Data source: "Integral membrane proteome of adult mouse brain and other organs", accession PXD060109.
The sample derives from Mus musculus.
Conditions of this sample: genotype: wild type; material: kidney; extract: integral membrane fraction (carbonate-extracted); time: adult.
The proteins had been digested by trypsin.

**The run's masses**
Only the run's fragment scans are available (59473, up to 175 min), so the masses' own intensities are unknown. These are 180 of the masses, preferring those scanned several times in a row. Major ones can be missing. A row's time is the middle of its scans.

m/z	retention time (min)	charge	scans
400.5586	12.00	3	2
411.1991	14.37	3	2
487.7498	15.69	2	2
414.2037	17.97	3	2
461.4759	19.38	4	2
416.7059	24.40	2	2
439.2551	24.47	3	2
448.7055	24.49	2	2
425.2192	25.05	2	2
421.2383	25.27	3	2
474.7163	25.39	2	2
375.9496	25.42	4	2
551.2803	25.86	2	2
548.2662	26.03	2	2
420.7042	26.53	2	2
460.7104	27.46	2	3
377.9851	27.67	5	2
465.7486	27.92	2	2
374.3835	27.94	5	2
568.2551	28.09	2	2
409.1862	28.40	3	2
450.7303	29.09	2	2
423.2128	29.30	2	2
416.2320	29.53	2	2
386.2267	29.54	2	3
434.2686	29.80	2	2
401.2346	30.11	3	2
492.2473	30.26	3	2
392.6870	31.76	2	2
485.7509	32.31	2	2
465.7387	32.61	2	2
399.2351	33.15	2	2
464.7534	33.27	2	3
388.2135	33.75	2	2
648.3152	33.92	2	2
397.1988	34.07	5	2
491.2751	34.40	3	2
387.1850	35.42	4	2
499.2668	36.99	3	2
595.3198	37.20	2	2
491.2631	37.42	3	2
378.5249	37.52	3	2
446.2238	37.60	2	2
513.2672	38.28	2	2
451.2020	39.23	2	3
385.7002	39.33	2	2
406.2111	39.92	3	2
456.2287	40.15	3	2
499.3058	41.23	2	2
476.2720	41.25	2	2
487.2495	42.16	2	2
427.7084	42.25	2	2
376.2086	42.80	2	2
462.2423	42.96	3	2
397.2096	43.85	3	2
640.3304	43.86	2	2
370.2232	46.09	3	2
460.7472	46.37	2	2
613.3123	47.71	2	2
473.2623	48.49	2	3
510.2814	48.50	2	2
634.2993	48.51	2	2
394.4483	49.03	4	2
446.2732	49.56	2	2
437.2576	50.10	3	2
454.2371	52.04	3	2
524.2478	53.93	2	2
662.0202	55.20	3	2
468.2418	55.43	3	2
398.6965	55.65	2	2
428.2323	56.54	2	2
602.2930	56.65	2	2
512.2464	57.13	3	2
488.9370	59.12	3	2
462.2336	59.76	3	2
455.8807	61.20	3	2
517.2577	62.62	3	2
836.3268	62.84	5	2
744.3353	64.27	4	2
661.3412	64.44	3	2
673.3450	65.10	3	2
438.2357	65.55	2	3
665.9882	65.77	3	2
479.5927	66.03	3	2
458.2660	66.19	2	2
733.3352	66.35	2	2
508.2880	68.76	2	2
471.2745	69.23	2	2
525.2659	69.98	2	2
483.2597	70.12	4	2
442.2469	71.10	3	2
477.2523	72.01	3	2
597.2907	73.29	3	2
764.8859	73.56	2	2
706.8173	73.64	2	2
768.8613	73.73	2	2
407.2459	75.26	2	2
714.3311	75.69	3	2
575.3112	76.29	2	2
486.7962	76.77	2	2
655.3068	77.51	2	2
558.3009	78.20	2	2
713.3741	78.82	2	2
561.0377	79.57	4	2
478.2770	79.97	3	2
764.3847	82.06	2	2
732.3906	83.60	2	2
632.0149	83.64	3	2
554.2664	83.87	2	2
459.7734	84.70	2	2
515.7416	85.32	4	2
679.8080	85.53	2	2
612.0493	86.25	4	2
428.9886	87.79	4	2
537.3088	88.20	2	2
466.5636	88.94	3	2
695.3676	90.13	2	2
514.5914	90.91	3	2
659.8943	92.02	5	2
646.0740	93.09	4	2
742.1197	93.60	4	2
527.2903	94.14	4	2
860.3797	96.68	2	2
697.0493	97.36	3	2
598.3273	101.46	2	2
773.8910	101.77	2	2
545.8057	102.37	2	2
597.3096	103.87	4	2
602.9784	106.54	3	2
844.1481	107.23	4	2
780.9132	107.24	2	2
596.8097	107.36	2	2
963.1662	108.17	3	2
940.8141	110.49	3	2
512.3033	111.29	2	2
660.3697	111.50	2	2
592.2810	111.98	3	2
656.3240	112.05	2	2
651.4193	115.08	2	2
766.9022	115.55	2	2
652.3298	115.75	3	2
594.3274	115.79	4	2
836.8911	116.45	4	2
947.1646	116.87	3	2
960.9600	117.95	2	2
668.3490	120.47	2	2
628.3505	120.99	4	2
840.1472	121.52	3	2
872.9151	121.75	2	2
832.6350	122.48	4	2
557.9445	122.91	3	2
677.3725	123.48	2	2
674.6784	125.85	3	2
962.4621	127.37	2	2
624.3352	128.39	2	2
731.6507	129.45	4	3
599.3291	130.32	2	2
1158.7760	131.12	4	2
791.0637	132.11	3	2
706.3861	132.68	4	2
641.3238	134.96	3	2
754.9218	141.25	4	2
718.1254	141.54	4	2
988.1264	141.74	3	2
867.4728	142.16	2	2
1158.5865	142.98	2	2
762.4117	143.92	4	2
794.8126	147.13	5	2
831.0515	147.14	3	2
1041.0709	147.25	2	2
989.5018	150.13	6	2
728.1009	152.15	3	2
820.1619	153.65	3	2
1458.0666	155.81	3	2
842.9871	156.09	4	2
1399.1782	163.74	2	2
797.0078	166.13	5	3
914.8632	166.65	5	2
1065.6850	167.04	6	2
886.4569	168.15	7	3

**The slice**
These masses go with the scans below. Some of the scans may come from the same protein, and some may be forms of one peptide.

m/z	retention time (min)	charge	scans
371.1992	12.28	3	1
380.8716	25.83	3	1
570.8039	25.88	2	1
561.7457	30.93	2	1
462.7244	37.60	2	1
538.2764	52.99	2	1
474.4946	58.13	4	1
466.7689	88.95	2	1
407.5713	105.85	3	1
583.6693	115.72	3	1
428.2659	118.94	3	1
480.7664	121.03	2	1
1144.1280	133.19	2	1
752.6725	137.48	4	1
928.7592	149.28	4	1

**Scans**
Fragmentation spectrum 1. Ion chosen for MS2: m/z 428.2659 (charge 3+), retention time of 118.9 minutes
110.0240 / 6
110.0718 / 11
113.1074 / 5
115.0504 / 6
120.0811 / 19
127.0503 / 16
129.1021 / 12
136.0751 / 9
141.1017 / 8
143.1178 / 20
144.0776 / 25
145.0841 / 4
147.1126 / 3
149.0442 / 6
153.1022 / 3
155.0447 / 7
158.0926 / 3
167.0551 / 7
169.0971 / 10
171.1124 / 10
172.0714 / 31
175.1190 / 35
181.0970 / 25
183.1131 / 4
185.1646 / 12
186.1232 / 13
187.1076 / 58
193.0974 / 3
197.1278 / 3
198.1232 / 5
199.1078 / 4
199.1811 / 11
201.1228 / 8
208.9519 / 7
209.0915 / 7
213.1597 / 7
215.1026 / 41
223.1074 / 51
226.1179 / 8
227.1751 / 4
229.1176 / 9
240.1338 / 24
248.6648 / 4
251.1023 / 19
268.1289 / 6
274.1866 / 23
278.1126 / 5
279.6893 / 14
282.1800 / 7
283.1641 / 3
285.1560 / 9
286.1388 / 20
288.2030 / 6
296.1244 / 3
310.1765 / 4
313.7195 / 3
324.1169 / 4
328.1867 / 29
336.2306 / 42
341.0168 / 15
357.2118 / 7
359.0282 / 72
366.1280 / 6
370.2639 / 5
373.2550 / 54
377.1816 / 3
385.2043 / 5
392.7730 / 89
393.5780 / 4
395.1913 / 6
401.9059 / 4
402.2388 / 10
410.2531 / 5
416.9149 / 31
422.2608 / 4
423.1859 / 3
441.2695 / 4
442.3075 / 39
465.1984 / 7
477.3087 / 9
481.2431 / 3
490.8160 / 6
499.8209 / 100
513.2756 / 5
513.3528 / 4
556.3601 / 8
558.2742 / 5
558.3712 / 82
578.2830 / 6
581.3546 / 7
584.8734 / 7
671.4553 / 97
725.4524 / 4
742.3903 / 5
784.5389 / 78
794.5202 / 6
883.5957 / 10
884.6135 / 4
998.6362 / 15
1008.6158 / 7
Peptide: NGLDVLLK[+57.0215]VVR - highly likely, 90%
Source protein: Mitochondrial 2-oxoglutarate/malate carrier protein (Slc25a11, Q9CR62)
Assigned peaks: 143.1178 -> int. GL-CO, 144.0776 -> a_2, 155.0447 -> b_2-NH3, 158.0926 -> y_1-NH3, 171.1124 -> int. GL, 172.0714 -> b_2, 175.1190 -> y_1, 185.1646 -> int. VL-CO, 187.1076 -> int. DV-CO, 199.1811 -> int. LL-CO, 201.1228 -> int. LD-CO, 213.1597 -> int. VL, 215.1026 -> int. DV, 227.1751 -> int. LL, 229.1176 -> int. LD, 268.1289 -> b_3-NH3, 274.1866 -> y_2, 279.6893 -> y_4^2, 285.1560 -> b_3, 286.1388 -> int. GLD, 328.1867 -> int. LDV, 336.2306 -> y_5^2, 373.2550 -> y_3, 385.2043 -> int. GLDV, 392.7730 -> y_6^2, 422.2608 -> precursor-H2O^3, 441.2695 -> int. LDVL, 442.3075 -> y_7^2, 481.2431 -> b_5-H2O, 490.8160 -> y_8-H2O^2, 499.8209 -> y_8^2, 556.3601 -> y_9^2, 558.3712 -> y_4, 584.8734 -> y_10^2, 671.4553 -> y_5, 784.5389 -> y_6, 998.6362 -> y_8

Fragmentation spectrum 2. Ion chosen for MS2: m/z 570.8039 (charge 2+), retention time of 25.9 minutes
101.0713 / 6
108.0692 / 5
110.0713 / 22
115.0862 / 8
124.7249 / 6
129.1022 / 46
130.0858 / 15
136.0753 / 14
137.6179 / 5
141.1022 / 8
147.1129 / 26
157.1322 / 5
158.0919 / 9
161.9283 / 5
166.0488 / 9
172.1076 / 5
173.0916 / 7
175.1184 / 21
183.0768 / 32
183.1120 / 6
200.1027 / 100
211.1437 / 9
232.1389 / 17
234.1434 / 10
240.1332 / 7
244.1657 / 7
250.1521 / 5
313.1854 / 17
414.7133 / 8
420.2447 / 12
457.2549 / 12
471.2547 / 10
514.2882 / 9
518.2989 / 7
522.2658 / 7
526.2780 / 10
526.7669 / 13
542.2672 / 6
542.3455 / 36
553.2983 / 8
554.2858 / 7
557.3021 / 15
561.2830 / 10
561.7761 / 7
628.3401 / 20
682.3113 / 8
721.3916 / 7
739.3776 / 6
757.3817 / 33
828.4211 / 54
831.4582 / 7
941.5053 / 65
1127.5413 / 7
Peptide: AQLAEAHSSVK - almost certain, 99%
Source protein: Phospholipid-transporting ATPase IF (Atp11b, Q6DFW5)
Assigned peaks: 101.0713 -> imm(Q), 110.0713 -> imm(H), 129.1022 -> y_1-H2O, 130.0858 -> y_1-NH3, 147.1129 -> y_1, 172.1076 -> a_2, 183.0768 -> b_2-NH3, 200.1027 -> b_2, 313.1854 -> b_3, 414.7133 -> y_8^2, 420.2447 -> y_4, 471.2547 -> y_9^2, 526.2780 -> y_10-H2O^2, 526.7669 -> y_10-NH3^2, 557.3021 -> y_5, 628.3401 -> y_6, 739.3776 -> y_7-H2O, 757.3817 -> y_7, 828.4211 -> y_8, 941.5053 -> y_9

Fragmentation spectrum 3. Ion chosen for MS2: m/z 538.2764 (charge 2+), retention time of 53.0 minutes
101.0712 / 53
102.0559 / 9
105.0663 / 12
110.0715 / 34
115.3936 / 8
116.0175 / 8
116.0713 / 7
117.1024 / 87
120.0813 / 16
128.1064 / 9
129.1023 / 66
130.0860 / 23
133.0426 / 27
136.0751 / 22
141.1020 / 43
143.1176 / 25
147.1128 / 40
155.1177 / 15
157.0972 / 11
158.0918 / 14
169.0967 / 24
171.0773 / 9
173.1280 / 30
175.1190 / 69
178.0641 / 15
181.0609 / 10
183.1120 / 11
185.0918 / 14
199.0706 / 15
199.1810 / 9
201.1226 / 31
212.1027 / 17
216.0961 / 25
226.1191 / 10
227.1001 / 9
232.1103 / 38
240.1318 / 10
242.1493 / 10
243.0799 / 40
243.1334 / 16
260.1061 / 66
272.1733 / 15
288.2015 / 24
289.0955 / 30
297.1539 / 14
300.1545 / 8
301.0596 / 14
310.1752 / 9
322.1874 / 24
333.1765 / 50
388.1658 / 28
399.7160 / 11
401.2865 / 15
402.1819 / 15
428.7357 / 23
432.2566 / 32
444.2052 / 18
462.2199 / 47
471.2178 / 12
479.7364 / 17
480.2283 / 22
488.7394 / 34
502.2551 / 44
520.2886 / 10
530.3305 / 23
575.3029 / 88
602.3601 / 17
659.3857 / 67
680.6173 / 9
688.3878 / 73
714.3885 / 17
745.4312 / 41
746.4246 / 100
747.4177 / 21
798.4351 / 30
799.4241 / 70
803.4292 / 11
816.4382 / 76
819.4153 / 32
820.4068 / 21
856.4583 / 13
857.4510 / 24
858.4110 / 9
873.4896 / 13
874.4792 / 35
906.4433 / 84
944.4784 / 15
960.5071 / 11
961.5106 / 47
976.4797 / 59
Peptide: VC[+57.0215]QILEGEK - almost certain, 99%
Source protein: Insulin receptor (Insr, P15208)
Assigned peaks: 101.0712 -> imm(Q), 102.0559 -> imm(E), 129.1023 -> y_1-H2O, 130.0860 -> y_1-NH3, 133.0426 -> imm(C(cam)), 147.1128 -> y_1, 232.1103 -> a_2, 260.1061 -> b_2, 300.1545 -> int. LEG, 333.1765 -> y_3, 388.1658 -> b_3, 402.1819 -> int. C[+57.0215]QI, 444.2052 -> y_4-H2O, 462.2199 -> y_4, 479.7364 -> y_8-H2O^2, 480.2283 -> y_8-NH3^2, 488.7394 -> y_8^2, 575.3029 -> y_5, 688.3878 -> y_6, 798.4351 -> y_7-H2O, 799.4241 -> y_7-NH3, 816.4382 -> y_7, 976.4797 -> y_8

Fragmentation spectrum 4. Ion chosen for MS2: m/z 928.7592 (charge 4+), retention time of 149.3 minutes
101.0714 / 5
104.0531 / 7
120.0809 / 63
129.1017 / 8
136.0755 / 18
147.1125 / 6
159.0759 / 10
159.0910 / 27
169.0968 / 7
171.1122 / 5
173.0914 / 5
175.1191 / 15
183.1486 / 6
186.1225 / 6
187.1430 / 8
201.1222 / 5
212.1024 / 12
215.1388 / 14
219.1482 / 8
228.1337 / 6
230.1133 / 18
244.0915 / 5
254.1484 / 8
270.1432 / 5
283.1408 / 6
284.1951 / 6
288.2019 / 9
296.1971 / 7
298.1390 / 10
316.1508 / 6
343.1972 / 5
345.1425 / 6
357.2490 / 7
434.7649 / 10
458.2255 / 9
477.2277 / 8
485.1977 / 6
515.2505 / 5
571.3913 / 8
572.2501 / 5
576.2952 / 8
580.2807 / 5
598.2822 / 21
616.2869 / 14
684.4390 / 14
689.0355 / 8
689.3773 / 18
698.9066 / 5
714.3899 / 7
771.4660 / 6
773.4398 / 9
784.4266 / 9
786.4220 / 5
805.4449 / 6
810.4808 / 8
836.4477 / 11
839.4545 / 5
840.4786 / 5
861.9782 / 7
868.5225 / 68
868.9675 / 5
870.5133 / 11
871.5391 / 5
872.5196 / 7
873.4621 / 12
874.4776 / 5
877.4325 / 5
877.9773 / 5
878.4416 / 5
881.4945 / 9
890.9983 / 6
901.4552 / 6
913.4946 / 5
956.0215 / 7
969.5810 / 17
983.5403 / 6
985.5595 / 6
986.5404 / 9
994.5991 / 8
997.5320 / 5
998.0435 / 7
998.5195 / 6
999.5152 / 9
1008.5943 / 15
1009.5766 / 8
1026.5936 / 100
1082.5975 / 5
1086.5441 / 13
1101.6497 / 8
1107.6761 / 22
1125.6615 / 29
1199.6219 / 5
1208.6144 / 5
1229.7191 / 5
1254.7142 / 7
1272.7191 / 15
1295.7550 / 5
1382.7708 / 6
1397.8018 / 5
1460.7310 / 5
Peptide: LTGADGTPPGFLLK[+57.0215]ALIGMTAGATGAFVGTPAEVALIR - less likely, 30%
Source protein: Mitochondrial 2-oxoglutarate/malate carrier protein (Slc25a11, Q9CR62), if the peptide is right
Assigned peaks: 104.0531 -> imm(M), 120.0809 -> imm(F), 159.0759 -> int. TG, 169.0968 -> int. PA, 171.1122 -> int. IG, 173.0914 -> int. TA, 175.1191 -> y_1, 187.1430 -> a_2, 212.1024 -> int. TGA-H2O, 215.1388 -> b_2, 230.1133 -> int. TGA, 244.0915 -> int. GAD, 254.1484 -> b_3-H2O, 270.1432 -> int. TPA, 284.1951 -> int. LIG, 288.2019 -> y_2, 298.1390 -> int. PAE, 343.1972 -> b_4, 345.1425 -> int. TGAD, 434.7649 -> y_8^2, 458.2255 -> b_5, 515.2505 -> b_6, 571.3913 -> y_5, 598.2822 -> b_7-H2O, 616.2869 -> b_7, 771.4660 -> y_7, 805.4449 -> b_16^2, 861.9782 -> b_17^2, 868.5225 -> y_8, 881.4945 -> b_18-H2O^2, 956.0215 -> b_19^2, 969.5810 -> y_9, 997.5320 -> b_20-H2O^2, 998.0435 -> b_20-NH3^2, 1008.5943 -> y_10-H2O, 1009.5766 -> y_10-NH3, 1026.5936 -> y_10, 1125.6615 -> y_11, 1254.7142 -> y_12-H2O, 1272.7191 -> y_12, 1382.7708 -> y_14-H2O

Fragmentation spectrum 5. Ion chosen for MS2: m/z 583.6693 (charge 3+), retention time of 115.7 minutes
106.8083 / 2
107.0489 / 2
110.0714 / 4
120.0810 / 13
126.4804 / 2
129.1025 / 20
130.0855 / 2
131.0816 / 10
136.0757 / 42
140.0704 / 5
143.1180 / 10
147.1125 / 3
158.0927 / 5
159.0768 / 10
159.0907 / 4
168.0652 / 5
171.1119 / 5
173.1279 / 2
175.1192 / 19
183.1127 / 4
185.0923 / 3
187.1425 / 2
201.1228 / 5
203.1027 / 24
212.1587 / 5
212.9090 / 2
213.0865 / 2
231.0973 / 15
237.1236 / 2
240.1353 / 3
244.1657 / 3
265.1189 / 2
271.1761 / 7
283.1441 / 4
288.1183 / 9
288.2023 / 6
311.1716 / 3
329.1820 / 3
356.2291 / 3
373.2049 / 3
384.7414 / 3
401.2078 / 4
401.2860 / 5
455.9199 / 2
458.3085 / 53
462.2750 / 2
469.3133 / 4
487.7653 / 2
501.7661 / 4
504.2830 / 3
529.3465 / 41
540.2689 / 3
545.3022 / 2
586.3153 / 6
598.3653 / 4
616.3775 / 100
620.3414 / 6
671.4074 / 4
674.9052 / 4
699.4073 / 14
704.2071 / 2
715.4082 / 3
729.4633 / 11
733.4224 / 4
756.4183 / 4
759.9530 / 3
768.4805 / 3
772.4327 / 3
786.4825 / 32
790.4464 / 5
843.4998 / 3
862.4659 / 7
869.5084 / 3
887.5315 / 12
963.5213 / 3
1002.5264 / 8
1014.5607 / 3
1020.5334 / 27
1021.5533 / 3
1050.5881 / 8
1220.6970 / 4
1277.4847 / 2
Peptide: TEGLKGIYTGLSAGLLR - almost certain, 99%
Source protein: Mitochondrial 2-oxoglutarate/malate carrier protein (Slc25a11, Q9CR62)
Assigned peaks: 131.0816 -> int. TG-CO, 136.0757 -> imm(Y), 143.1180 -> int. GL-CO, 158.0927 -> y_1-NH3, 159.0768 -> int. TG, 171.1119 -> int. GL, 173.1279 -> int. LS-CO, 175.1192 -> y_1, 183.1127 -> int. LS-H2O, 201.1228 -> int. LS, 203.1027 -> a_2, 213.0865 -> b_2-H2O, 231.0973 -> b_2, 237.1236 -> int. YT-CO, 265.1189 -> int. YT, 271.1761 -> y_2-NH3, 288.1183 -> b_3, 288.2023 -> y_2, 329.1820 -> int. GLSA, 356.2291 -> y_7-H2O^2, 373.2049 -> a_4, 384.7414 -> y_8-H2O^2, 401.2078 -> b_4, 401.2860 -> y_3, 458.3085 -> y_4, 501.7661 -> b_10-H2O^2, 529.3465 -> y_5, 586.3153 -> b_6, 598.3653 -> y_6-H2O, 616.3775 -> y_6, 671.4074 -> a_7, 674.9052 -> y_13^2, 699.4073 -> b_7, 729.4633 -> y_7, 759.9530 -> y_15^2, 768.4805 -> y_8-H2O, 786.4825 -> y_8, 862.4659 -> b_8, 887.5315 -> y_9, 963.5213 -> b_9, 1002.5264 -> b_10-H2O, 1020.5334 -> b_10, 1050.5881 -> y_10, 1220.6970 -> y_12

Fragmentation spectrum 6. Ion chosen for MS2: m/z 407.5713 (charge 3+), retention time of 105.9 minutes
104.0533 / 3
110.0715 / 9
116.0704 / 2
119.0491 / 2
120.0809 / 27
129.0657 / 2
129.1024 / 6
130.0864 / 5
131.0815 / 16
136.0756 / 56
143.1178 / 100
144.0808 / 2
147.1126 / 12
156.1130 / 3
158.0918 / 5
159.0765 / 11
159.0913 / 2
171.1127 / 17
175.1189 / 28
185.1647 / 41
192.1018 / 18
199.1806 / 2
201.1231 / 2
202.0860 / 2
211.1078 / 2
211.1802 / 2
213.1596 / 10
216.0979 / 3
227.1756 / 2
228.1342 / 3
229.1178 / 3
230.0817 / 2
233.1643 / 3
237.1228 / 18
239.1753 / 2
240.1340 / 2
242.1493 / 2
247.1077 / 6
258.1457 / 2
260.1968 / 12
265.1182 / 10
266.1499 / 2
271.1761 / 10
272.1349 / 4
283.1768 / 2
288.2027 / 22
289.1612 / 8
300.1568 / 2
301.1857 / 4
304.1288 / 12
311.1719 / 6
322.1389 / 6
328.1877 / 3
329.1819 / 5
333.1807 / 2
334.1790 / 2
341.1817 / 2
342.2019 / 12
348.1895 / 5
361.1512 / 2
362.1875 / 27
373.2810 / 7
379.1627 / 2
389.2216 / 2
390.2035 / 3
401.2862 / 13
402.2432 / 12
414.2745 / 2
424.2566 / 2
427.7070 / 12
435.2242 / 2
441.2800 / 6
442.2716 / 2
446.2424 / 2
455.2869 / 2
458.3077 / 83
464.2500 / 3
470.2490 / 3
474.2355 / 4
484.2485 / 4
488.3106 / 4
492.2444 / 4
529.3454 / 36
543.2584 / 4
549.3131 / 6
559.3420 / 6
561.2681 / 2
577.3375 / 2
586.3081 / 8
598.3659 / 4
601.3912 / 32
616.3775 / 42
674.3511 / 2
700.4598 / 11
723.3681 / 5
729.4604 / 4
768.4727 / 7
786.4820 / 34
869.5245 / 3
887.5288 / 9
Compared with scan 5, this peptide measures about 528.29 Da lighter. Shared peaks include that scan's y_2, y_3, y_4, y_5, y_6, y_7, y_8 and y_9. Shifted by that mass: scan 5's b_7 to 171.1127 (b_2 here), b_8 to 334.1790 (b_3 here), b_9 to 435.2242 (b_4 here), b_10 to 492.2444 (b_5 here).
Peptide: GIYTGLSAGLLR - almost certain, 99%
Source protein: Mitochondrial 2-oxoglutarate/malate carrier protein (Slc25a11, Q9CR62)
Assigned peaks: 129.0657 -> int. AG, 131.0815 -> int. TG-CO, 136.0756 -> imm(Y), 143.1178 -> a_2, 158.0918 -> y_1-NH3, 159.0765 -> int. TG, 171.1127 -> b_2, 175.1189 -> y_1, 199.1806 -> int. LL-CO, 201.1231 -> int. LS, 216.0979 -> int. SAG, 227.1756 -> int. LL, 237.1228 -> int. YT-CO, 240.1340 -> int. GLS-H2O, 242.1493 -> int. AGL, 247.1077 -> int. YT-H2O, 258.1457 -> int. GLS, 265.1182 -> int. YT, 271.1761 -> y_2-NH3, 288.2027 -> y_2, 304.1288 -> int. YTG-H2O, 322.1389 -> int. YTG, 329.1819 -> int. GLSA, 334.1790 -> b_3, 401.2862 -> y_3, 435.2242 -> b_4, 441.2800 -> y_4-NH3, 458.3077 -> y_4, 464.2500 -> a_5, 474.2355 -> b_5-H2O, 492.2444 -> b_5, 529.3454 -> y_5, 598.3659 -> y_6-H2O, 616.3775 -> y_6, 674.3511 -> b_7-H2O, 729.4604 -> y_7, 768.4727 -> y_8-H2O, 786.4820 -> y_8, 869.5245 -> y_9-H2O, 887.5288 -> y_9

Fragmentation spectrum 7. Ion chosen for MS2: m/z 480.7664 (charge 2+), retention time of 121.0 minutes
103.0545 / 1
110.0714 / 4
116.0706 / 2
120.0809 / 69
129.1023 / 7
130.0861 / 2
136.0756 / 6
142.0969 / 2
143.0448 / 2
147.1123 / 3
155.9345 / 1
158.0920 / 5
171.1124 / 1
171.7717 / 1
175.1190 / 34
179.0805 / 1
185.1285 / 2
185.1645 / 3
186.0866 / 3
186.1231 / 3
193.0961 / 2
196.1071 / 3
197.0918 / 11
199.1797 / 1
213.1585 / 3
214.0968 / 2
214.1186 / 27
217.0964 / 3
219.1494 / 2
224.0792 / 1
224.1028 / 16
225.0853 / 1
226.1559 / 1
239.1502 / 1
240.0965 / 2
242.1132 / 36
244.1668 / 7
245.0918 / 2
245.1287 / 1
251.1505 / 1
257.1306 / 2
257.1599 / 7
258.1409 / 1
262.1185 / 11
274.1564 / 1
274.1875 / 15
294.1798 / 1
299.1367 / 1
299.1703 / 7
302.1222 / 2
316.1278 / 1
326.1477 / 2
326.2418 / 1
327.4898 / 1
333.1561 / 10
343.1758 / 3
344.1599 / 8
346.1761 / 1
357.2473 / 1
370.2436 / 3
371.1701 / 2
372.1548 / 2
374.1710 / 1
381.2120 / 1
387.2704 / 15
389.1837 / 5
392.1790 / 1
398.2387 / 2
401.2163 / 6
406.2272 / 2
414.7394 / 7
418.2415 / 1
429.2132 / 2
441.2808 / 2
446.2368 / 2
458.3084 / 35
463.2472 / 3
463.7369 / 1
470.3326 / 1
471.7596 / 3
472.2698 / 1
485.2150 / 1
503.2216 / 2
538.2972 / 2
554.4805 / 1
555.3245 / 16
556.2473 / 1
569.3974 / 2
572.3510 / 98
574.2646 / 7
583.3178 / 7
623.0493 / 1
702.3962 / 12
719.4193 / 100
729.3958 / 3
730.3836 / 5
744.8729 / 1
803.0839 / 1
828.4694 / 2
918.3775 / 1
Peptide: [+27.9949]-NVFNALVR - highly likely, 85%
Source protein: Mitochondrial 2-oxoglutarate/malate carrier protein (Slc25a11, Q9CR62)
Assigned peaks: 120.0809 -> imm(F), 143.0448 -> b_1, 158.0920 -> y_1-NH3, 175.1190 -> y_1, 185.1285 -> int. AL, 185.1645 -> int. LV-CO, 186.0866 -> int. NA, 213.1585 -> int. LV, 214.1186 -> a_2, 224.1028 -> b_2-H2O, 225.0853 -> b_2-NH3, 242.1132 -> b_2, 257.1599 -> y_2-NH3, 262.1185 -> int. FN, 274.1875 -> y_2, 299.1703 -> int. NAL, 333.1561 -> int. FNA, 370.2436 -> y_3-NH3, 371.1701 -> b_3-H2O, 372.1548 -> b_3-NH3, 387.2704 -> y_3, 389.1837 -> b_3, 398.2387 -> int. NALV, 441.2808 -> y_4-NH3, 446.2368 -> int. FNAL, 458.3084 -> y_4, 471.7596 -> precursor-H2O^2, 485.2150 -> b_4-H2O, 503.2216 -> b_4, 555.3245 -> y_5-NH3, 556.2473 -> b_5-H2O, 572.3510 -> y_5, 574.2646 -> b_5, 702.3962 -> y_6-NH3, 719.4193 -> y_6

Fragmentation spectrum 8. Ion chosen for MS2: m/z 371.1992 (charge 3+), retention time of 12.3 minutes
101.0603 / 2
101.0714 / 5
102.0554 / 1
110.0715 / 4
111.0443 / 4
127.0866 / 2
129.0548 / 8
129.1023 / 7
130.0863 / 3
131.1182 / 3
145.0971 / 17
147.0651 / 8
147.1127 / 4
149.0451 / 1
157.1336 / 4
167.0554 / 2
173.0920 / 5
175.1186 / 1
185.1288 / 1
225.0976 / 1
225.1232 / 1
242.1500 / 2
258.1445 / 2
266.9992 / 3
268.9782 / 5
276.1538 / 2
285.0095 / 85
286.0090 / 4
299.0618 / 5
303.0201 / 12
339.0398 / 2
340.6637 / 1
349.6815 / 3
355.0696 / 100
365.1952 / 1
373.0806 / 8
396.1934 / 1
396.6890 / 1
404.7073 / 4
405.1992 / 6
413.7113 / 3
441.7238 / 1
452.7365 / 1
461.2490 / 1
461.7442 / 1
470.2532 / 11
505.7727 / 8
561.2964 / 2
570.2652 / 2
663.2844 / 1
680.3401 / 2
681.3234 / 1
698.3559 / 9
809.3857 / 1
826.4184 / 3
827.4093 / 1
Peptide: TALQHREEK - almost certain, 99%
Source protein: Phospholipid-transporting ATPase IF (Atp11b, Q6DFW5)
Assigned peaks: 101.0714 -> imm(Q), 102.0554 -> imm(E), 110.0715 -> imm(H), 129.1023 -> y_1-H2O, 130.0863 -> y_1-NH3, 145.0971 -> a_2, 147.1127 -> y_1, 173.0920 -> b_2, 258.1445 -> y_2-H2O, 276.1538 -> y_2, 349.6815 -> y_5^2, 365.1952 -> precursor-H2O^3, 404.7073 -> y_6-H2O^2, 405.1992 -> y_3, 413.7113 -> y_6^2, 461.2490 -> y_7-H2O^2, 461.7442 -> y_7-NH3^2, 470.2532 -> y_7^2, 505.7727 -> y_8^2, 561.2964 -> y_4, 680.3401 -> y_5-H2O, 681.3234 -> y_5-NH3, 698.3559 -> y_5, 809.3857 -> y_6-NH3, 826.4184 -> y_6

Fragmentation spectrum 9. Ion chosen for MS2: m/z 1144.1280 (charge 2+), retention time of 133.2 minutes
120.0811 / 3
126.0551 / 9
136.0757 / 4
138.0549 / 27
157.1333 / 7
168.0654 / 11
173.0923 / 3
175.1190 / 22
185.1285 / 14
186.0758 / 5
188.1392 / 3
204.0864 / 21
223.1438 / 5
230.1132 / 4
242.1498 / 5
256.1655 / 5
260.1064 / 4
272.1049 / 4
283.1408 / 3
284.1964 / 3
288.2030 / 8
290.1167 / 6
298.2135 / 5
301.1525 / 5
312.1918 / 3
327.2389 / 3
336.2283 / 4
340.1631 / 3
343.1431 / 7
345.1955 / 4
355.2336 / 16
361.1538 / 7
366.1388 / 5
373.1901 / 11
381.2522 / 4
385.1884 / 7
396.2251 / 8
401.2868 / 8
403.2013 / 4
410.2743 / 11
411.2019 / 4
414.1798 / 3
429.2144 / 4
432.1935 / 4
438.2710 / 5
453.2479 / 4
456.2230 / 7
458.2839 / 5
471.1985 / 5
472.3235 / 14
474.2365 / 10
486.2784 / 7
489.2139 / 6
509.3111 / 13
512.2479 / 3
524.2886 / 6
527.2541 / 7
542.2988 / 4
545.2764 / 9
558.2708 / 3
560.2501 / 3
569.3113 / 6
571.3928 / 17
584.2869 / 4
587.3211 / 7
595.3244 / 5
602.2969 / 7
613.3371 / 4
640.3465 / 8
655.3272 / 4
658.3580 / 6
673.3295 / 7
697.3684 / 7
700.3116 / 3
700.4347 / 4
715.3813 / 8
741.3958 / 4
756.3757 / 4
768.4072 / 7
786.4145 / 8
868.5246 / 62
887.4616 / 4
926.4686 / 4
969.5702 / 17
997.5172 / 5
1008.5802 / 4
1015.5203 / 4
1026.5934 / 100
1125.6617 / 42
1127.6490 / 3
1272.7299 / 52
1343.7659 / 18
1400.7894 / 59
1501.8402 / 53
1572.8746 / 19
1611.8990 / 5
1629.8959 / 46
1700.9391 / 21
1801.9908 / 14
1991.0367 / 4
Peptide: ALIGMTAGATGAFVGTPAEVALIR - almost certain, 99%
Source protein: Mitochondrial 2-oxoglutarate/malate carrier protein (Slc25a11, Q9CR62)
Assigned peaks: 120.0811 -> imm(F), 157.1333 -> a_2, 173.0923 -> int. TA, 175.1190 -> y_1, 185.1285 -> b_2, 230.1132 -> int. TAG, 272.1049 -> int. GMT-H2O, 284.1964 -> int. LIG, 288.2030 -> y_2, 290.1167 -> int. GMT, 298.2135 -> b_3, 301.1525 -> int. TAGA, 327.2389 -> a_4, 355.2336 -> b_4, 361.1538 -> int. GMTA, 401.2868 -> y_3, 403.2013 -> int. IGMT, 472.3235 -> y_4, 486.2784 -> b_5, 569.3113 -> b_6-H2O, 571.3928 -> y_5, 587.3211 -> b_6, 640.3465 -> b_7-H2O, 658.3580 -> b_7, 697.3684 -> b_8-H2O, 700.4347 -> y_6, 715.3813 -> b_8, 768.4072 -> b_9-H2O, 786.4145 -> b_9, 868.5246 -> y_8, 887.4616 -> b_10, 926.4686 -> b_11-H2O, 969.5702 -> y_9, 997.5172 -> b_12-H2O, 1008.5802 -> y_10-H2O, 1015.5203 -> b_12, 1026.5934 -> y_10, 1125.6617 -> y_11, 1272.7299 -> y_12, 1343.7659 -> y_13, 1400.7894 -> y_14, 1501.8402 -> y_15, 1572.8746 -> y_16, 1629.8959 -> y_17, 1700.9391 -> y_18, 1801.9908 -> y_19

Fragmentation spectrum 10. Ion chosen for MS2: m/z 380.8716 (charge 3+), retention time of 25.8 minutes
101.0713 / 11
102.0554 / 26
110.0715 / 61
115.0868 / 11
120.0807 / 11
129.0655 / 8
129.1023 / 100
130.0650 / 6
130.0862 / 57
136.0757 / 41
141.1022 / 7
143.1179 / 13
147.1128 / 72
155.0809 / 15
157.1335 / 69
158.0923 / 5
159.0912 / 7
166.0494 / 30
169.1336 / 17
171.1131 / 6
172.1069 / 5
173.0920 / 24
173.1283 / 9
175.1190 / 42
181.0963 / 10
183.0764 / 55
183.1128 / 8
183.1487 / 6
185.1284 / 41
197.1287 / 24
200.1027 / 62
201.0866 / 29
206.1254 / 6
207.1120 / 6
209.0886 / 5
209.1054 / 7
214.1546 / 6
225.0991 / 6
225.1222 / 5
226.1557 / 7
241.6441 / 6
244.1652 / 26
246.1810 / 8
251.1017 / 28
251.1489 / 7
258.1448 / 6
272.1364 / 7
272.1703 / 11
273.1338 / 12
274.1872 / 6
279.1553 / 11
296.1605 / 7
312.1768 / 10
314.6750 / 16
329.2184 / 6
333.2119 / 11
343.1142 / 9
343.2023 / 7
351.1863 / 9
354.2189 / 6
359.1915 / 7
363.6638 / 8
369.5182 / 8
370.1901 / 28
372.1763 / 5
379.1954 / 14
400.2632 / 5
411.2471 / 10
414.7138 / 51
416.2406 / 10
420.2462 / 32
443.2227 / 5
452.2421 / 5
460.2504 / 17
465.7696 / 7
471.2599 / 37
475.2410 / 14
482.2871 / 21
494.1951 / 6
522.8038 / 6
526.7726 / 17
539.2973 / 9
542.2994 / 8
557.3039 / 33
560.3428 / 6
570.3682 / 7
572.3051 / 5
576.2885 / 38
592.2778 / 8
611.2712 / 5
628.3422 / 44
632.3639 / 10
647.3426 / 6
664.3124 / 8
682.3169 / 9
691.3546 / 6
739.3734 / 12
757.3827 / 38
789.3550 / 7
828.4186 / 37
The same neutral mass as scan 2, in a different charge state and at about the same time. Shared peaks include scan 2's y_1, y_4, y_5, y_6, y_7, y_8, y_8^2 and y_9^2.
Peptide: AQLAEAHSSVK - almost certain, 99%
Source protein: Phospholipid-transporting ATPase IF (Atp11b, Q6DFW5)
Assigned peaks: 101.0713 -> imm(Q), 102.0554 -> imm(E), 110.0715 -> imm(H), 129.1023 -> y_1-H2O, 130.0862 -> y_1-NH3, 147.1128 -> y_1, 157.1335 -> int. LA-CO, 172.1069 -> a_2, 173.0920 -> int. AE-CO, 183.0764 -> b_2-NH3, 185.1284 -> int. LA, 200.1027 -> b_2, 201.0866 -> int. AE, 209.1054 -> int. AH, 225.0991 -> int. HS, 246.1810 -> y_2, 279.1553 -> y_5^2, 296.1605 -> b_3-NH3, 314.6750 -> y_6^2, 333.2119 -> y_3, 370.1901 -> y_7-H2O^2, 379.1954 -> y_7^2, 414.7138 -> y_8^2, 420.2462 -> y_4, 471.2599 -> y_9^2, 526.7726 -> y_10-NH3^2, 539.2973 -> y_5-H2O, 557.3039 -> y_5, 628.3422 -> y_6, 739.3734 -> y_7-H2O, 757.3827 -> y_7, 828.4186 -> y_8

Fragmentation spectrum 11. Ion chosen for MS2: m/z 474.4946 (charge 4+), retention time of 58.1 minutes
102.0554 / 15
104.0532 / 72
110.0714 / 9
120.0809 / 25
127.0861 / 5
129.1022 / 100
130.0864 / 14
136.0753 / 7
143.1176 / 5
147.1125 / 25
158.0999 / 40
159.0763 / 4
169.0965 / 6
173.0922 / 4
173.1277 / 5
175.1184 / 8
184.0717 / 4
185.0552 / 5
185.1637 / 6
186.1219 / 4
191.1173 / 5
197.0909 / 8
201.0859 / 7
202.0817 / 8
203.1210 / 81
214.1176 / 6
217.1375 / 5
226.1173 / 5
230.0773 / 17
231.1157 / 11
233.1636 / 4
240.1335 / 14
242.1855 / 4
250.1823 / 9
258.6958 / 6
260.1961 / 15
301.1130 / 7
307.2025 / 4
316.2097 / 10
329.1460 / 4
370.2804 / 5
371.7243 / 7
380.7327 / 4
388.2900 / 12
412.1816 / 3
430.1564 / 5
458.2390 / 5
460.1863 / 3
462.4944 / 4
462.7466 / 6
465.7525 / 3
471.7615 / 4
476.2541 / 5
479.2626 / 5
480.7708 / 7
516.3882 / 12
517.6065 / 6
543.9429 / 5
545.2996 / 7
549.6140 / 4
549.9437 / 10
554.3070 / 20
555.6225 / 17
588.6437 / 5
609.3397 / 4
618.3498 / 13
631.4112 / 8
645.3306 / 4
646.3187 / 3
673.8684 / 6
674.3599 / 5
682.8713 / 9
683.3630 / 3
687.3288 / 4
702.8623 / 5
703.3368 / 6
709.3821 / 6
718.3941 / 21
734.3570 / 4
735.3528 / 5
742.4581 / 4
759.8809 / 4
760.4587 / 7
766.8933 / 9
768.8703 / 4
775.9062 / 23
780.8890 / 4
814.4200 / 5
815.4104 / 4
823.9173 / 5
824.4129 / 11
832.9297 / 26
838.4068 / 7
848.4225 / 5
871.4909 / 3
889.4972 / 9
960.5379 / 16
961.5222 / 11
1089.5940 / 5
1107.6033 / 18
Peptide: QSPAYMKEDVKALDATK - about even, 55%
Source protein: Zinc finger protein Helios (Ikzf2, P81183), if the peptide is right
Assigned peaks: 102.0554 -> imm(E), 104.0532 -> imm(M), 129.1022 -> y_1-H2O, 130.0864 -> y_1-NH3, 136.0753 -> imm(Y), 147.1125 -> y_1, 471.7615 -> y_9-H2O^2, 480.7708 -> y_9^2, 545.2996 -> y_10^2, 549.9437 -> b_15^3, 609.3397 -> y_11^2, 618.3498 -> y_6, 815.4104 -> b_15-H2O^2, 824.4129 -> b_15^2, 960.5379 -> y_9, 1089.5940 -> y_10

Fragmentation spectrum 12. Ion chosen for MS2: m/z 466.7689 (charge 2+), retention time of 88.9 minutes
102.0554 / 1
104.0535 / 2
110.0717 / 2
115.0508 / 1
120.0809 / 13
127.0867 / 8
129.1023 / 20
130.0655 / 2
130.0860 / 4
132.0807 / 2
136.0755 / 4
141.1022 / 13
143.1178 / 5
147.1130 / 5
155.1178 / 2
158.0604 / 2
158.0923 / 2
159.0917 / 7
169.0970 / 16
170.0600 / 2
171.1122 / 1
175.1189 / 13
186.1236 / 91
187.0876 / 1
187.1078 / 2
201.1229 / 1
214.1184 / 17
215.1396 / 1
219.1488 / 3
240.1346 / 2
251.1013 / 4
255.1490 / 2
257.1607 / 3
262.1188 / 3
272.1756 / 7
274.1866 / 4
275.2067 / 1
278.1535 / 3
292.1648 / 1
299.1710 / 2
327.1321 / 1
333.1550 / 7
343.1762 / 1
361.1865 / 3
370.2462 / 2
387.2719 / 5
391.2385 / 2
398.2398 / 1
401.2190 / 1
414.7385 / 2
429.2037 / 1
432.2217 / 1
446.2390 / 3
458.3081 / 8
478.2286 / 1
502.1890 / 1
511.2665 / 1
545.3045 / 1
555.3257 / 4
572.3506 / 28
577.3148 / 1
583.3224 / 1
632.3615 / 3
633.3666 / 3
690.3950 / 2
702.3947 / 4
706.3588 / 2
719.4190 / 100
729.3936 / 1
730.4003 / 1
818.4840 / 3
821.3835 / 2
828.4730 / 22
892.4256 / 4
Relative to scan 7, this peptide measures about 28.00 Da lighter. Shared peaks include that scan's y_1, y_2, y_3, y_4, y_5 and y_6. Moved by the same mass: scan 7's b_2 to 214.1184, b_3 to 361.1865.
Peptide: NVFNALVR - almost certain, 99%
Source protein: Mitochondrial 2-oxoglutarate/malate carrier protein (Slc25a11, Q9CR62)
Assigned peaks: 120.0809 -> imm(F), 158.0923 -> y_1-NH3, 175.1189 -> y_1, 186.1236 -> a_2, 214.1184 -> b_2, 257.1607 -> y_2-NH3, 262.1188 -> int. FN, 274.1866 -> y_2, 299.1710 -> int. NAL, 333.1550 -> int. FNA, 343.1762 -> b_3-H2O, 361.1865 -> b_3, 370.2462 -> y_3-NH3, 387.2719 -> y_3, 398.2398 -> int. NALV, 432.2217 -> int. VFNA, 446.2390 -> int. FNAL, 458.3081 -> y_4, 555.3257 -> y_5-NH3, 572.3506 -> y_5, 702.3947 -> y_6-NH3, 719.4190 -> y_6, 818.4840 -> y_7
Another precursor seems to contribute: VDYKADEWLMK, charge 3, m/z 466.56; its peaks: 147.1130 -> y_1, 278.1535 -> y_2, 391.2385 -> y_3, 577.3148 -> y_4, 706.3588 -> y_5, 821.3835 -> y_6, 892.4256 -> y_7

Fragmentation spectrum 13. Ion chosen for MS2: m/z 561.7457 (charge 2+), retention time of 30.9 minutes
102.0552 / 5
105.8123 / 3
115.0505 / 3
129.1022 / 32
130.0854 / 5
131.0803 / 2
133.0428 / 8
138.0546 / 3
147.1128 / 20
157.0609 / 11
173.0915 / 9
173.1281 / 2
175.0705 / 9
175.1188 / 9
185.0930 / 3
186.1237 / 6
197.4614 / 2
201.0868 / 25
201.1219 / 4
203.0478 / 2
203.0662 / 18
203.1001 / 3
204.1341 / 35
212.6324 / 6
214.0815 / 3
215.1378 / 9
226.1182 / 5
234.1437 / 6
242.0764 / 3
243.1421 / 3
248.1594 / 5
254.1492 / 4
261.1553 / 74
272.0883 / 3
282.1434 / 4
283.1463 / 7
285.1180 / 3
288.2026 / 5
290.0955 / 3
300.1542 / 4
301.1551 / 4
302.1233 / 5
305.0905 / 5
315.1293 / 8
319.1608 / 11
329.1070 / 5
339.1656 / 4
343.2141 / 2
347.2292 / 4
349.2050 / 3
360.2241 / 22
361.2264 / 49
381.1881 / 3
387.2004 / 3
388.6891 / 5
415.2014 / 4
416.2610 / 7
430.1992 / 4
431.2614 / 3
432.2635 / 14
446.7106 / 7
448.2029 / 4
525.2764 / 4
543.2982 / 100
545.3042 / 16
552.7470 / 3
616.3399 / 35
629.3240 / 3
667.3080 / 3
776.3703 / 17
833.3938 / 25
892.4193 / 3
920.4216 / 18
Peptide: SDSGC[+57.0215]AEQLR - almost certain, 99%
Source protein: Phospholipid-transporting ATPase IF (Atp11b, Q6DFW5)
Assigned peaks: 102.0552 -> imm(E), 133.0428 -> imm(C(cam)), 175.0705 -> a_2, 175.1188 -> y_1, 203.0662 -> b_2, 272.0883 -> b_3-H2O, 288.2026 -> y_2, 290.0955 -> b_3, 305.0905 -> int. SGC[+57.0215], 329.1070 -> b_4-H2O, 388.6891 -> y_6^2, 416.2610 -> y_3, 545.3042 -> y_4, 616.3399 -> y_5, 776.3703 -> y_6, 833.3938 -> y_7, 920.4216 -> y_8

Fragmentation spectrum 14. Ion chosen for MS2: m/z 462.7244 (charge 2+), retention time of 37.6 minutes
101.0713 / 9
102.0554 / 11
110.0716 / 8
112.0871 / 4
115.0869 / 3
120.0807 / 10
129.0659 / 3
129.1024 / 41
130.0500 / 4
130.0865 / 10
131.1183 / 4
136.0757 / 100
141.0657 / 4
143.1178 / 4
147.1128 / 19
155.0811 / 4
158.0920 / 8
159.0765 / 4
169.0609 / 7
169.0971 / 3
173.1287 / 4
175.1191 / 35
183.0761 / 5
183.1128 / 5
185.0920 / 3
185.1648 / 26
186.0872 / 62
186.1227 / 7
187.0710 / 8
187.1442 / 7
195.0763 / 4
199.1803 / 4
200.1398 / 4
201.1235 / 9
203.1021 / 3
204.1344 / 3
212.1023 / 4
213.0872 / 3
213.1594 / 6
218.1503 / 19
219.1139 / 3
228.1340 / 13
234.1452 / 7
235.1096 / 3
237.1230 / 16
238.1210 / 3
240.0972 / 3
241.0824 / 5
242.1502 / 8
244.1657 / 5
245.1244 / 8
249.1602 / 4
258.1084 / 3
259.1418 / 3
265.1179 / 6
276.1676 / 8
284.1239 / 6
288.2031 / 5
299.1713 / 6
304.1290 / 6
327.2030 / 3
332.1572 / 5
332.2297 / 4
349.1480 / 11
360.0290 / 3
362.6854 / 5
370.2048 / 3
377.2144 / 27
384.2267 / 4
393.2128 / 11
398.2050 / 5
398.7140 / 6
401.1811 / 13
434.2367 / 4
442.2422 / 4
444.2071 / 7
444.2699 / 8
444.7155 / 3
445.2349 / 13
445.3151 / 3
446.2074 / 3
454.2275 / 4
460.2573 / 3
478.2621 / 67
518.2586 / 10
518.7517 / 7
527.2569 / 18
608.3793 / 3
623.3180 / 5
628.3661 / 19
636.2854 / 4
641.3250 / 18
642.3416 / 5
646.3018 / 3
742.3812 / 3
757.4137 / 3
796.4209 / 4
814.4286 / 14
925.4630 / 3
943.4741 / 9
Peptide: [-17.0265]-QATYTTTR - almost certain, 99%
Source protein: Mitochondrial 2-oxoglutarate/malate carrier protein (Slc25a11, Q9CR62)
Assigned peaks: 101.0713 -> imm(Q), 112.0871 -> imm(R-NH3), 136.0757 -> imm(Y), 155.0811 -> a_2, 158.0920 -> y_1-NH3, 175.1191 -> y_1, 183.0761 -> b_2, 259.1418 -> y_2-NH3, 276.1676 -> y_2, 284.1239 -> b_3, 362.6854 -> y_6-H2O^2, 377.2144 -> y_3, 398.2050 -> y_7-H2O^2, 478.2621 -> y_4, 623.3180 -> y_5-H2O, 641.3250 -> y_5

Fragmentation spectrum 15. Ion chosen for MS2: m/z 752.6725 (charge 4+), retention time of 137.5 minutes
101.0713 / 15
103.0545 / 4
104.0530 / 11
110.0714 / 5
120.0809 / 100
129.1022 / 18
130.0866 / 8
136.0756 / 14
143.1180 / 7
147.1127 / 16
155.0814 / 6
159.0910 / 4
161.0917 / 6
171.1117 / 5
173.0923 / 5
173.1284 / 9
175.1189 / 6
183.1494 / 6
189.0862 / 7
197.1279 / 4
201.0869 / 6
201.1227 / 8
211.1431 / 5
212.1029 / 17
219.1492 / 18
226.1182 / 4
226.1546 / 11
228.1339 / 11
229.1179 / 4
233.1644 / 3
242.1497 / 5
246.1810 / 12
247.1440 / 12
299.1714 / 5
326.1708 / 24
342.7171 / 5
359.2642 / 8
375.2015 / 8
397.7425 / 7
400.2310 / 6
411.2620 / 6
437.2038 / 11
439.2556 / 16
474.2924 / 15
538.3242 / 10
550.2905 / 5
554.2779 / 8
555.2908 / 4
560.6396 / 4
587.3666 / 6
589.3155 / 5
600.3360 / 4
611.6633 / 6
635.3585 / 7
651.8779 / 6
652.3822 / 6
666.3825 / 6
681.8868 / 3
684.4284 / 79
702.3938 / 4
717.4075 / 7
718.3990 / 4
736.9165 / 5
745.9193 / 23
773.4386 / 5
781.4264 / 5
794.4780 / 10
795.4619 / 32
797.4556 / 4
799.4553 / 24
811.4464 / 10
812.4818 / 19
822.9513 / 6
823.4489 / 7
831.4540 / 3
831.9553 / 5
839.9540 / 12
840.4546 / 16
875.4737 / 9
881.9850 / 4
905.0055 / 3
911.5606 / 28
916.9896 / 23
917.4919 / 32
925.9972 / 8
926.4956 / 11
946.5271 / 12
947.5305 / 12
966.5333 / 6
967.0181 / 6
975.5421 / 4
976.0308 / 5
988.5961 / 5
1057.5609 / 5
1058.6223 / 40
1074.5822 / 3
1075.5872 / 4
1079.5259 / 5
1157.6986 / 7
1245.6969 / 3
Peptide: TSPKSVKFLFGGLAGMGATVFVQPLDLVK - almost certain, 99%
Source protein: Mitochondrial 2-oxoglutarate/malate carrier protein (Slc25a11, Q9CR62)
Assigned peaks: 101.0713 -> imm(Q), 104.0530 -> imm(M), 120.0809 -> imm(F), 129.1022 -> y_1-H2O, 130.0866 -> y_1-NH3, 143.1180 -> int. GL-CO, 147.1127 -> y_1, 155.0814 -> int. AT-H2O, 161.0917 -> a_2, 171.1117 -> int. GL, 173.0923 -> int. AT, 173.1284 -> int. TV-CO, 183.1494 -> int. PL-CO, 189.0862 -> b_2, 201.1227 -> int. TV, 211.1431 -> int. PL, 219.1492 -> int. VF-CO, 226.1182 -> int. QP, 226.1546 -> int. PK, 228.1339 -> int. VQ, 229.1179 -> int. LD, 242.1497 -> int. GLA, 246.1810 -> y_2, 247.1440 -> int. VF, 299.1714 -> int. GGLA, 326.1708 -> int. PLD, 342.7171 -> y_6^2, 359.2642 -> y_3, 375.2015 -> int. FVQ, 397.7425 -> y_7-H2O^2, 439.2556 -> int. PLDL, 474.2924 -> y_4, 538.3242 -> int. PLDLV, 587.3666 -> y_5, 600.3360 -> b_6, 681.8868 -> b_13^2, 684.4284 -> y_6, 717.4075 -> b_14^2, 736.9165 -> b_15-H2O^2, 745.9193 -> b_15^2, 794.4780 -> y_7-H2O, 795.4619 -> y_7-NH3, 811.4464 -> b_16^2, 812.4818 -> y_7, 823.4489 -> y_16^2, 831.4540 -> b_17-NH3^2, 831.9553 -> b_17-NH3^2 M+1, 839.9540 -> b_17^2, 840.4546 -> b_17^2 M+1, 875.4737 -> b_18^2, 911.5606 -> y_8, 916.9896 -> b_19-H2O^2, 917.4919 -> b_19-NH3^2, 925.9972 -> b_19^2, 926.4956 -> b_19^2 M+1, 966.5333 -> b_20-H2O^2, 967.0181 -> b_20-NH3^2, 975.5421 -> b_20^2, 988.5961 -> b_9, 1058.6223 -> y_9, 1157.6986 -> y_10, 1245.6969 -> y_24-NH3^2

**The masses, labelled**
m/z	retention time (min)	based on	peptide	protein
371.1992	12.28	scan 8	TALQHREEK	Atp11b
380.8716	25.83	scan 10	AQLAEAHSSVK	Atp11b
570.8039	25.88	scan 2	AQLAEAHSSVK	Atp11b
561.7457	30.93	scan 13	SDSGC[+57.0215]AEQLR	Atp11b
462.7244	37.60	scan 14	[-17.0265]-QATYTTTR	Slc25a11
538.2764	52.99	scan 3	VC[+57.0215]QILEGEK	Insr
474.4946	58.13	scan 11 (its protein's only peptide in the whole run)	QSPAYMKEDVKALDATK (uncertain)	Ikzf2, if the peptide is right (rests on one peptide)
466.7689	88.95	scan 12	NVFNALVR	Slc25a11
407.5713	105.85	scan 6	GIYTGLSAGLLR	Slc25a11
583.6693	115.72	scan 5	TEGLKGIYTGLSAGLLR	Slc25a11
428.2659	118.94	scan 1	NGLDVLLK[+57.0215]VVR	Slc25a11
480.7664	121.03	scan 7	[+27.9949]-NVFNALVR	Slc25a11
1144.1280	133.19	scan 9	ALIGMTAGATGAFVGTPAEVALIR	Slc25a11
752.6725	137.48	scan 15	TSPKSVKFLFGGLAGMGATVFVQPLDLVK	Slc25a11
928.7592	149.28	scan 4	LTGADGTPPGFLLK[+57.0215]ALIGMTAGATGAFVGTPAEVALIR (only a guess)	Slc25a11, if the peptide is right

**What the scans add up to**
- Scans 1, 5, 6, 7, 9, 12, 14 and 15: 7 peptides of Mitochondrial 2-oxoglutarate/malate carrier protein (Slc25a11, Q9CR62). These scans cover residues 18-46, 74-98, 123-146, 163-170 and 261-271 of its 314 residues. Scan 4 may belong here too.
- Scans 2, 8, 10 and 13: 3 peptides of Phospholipid-transporting ATPase IF (Atp11b, Q6DFW5). These scans cover residues 651-659, 736-745 and 1104-1114 of its 1175 residues.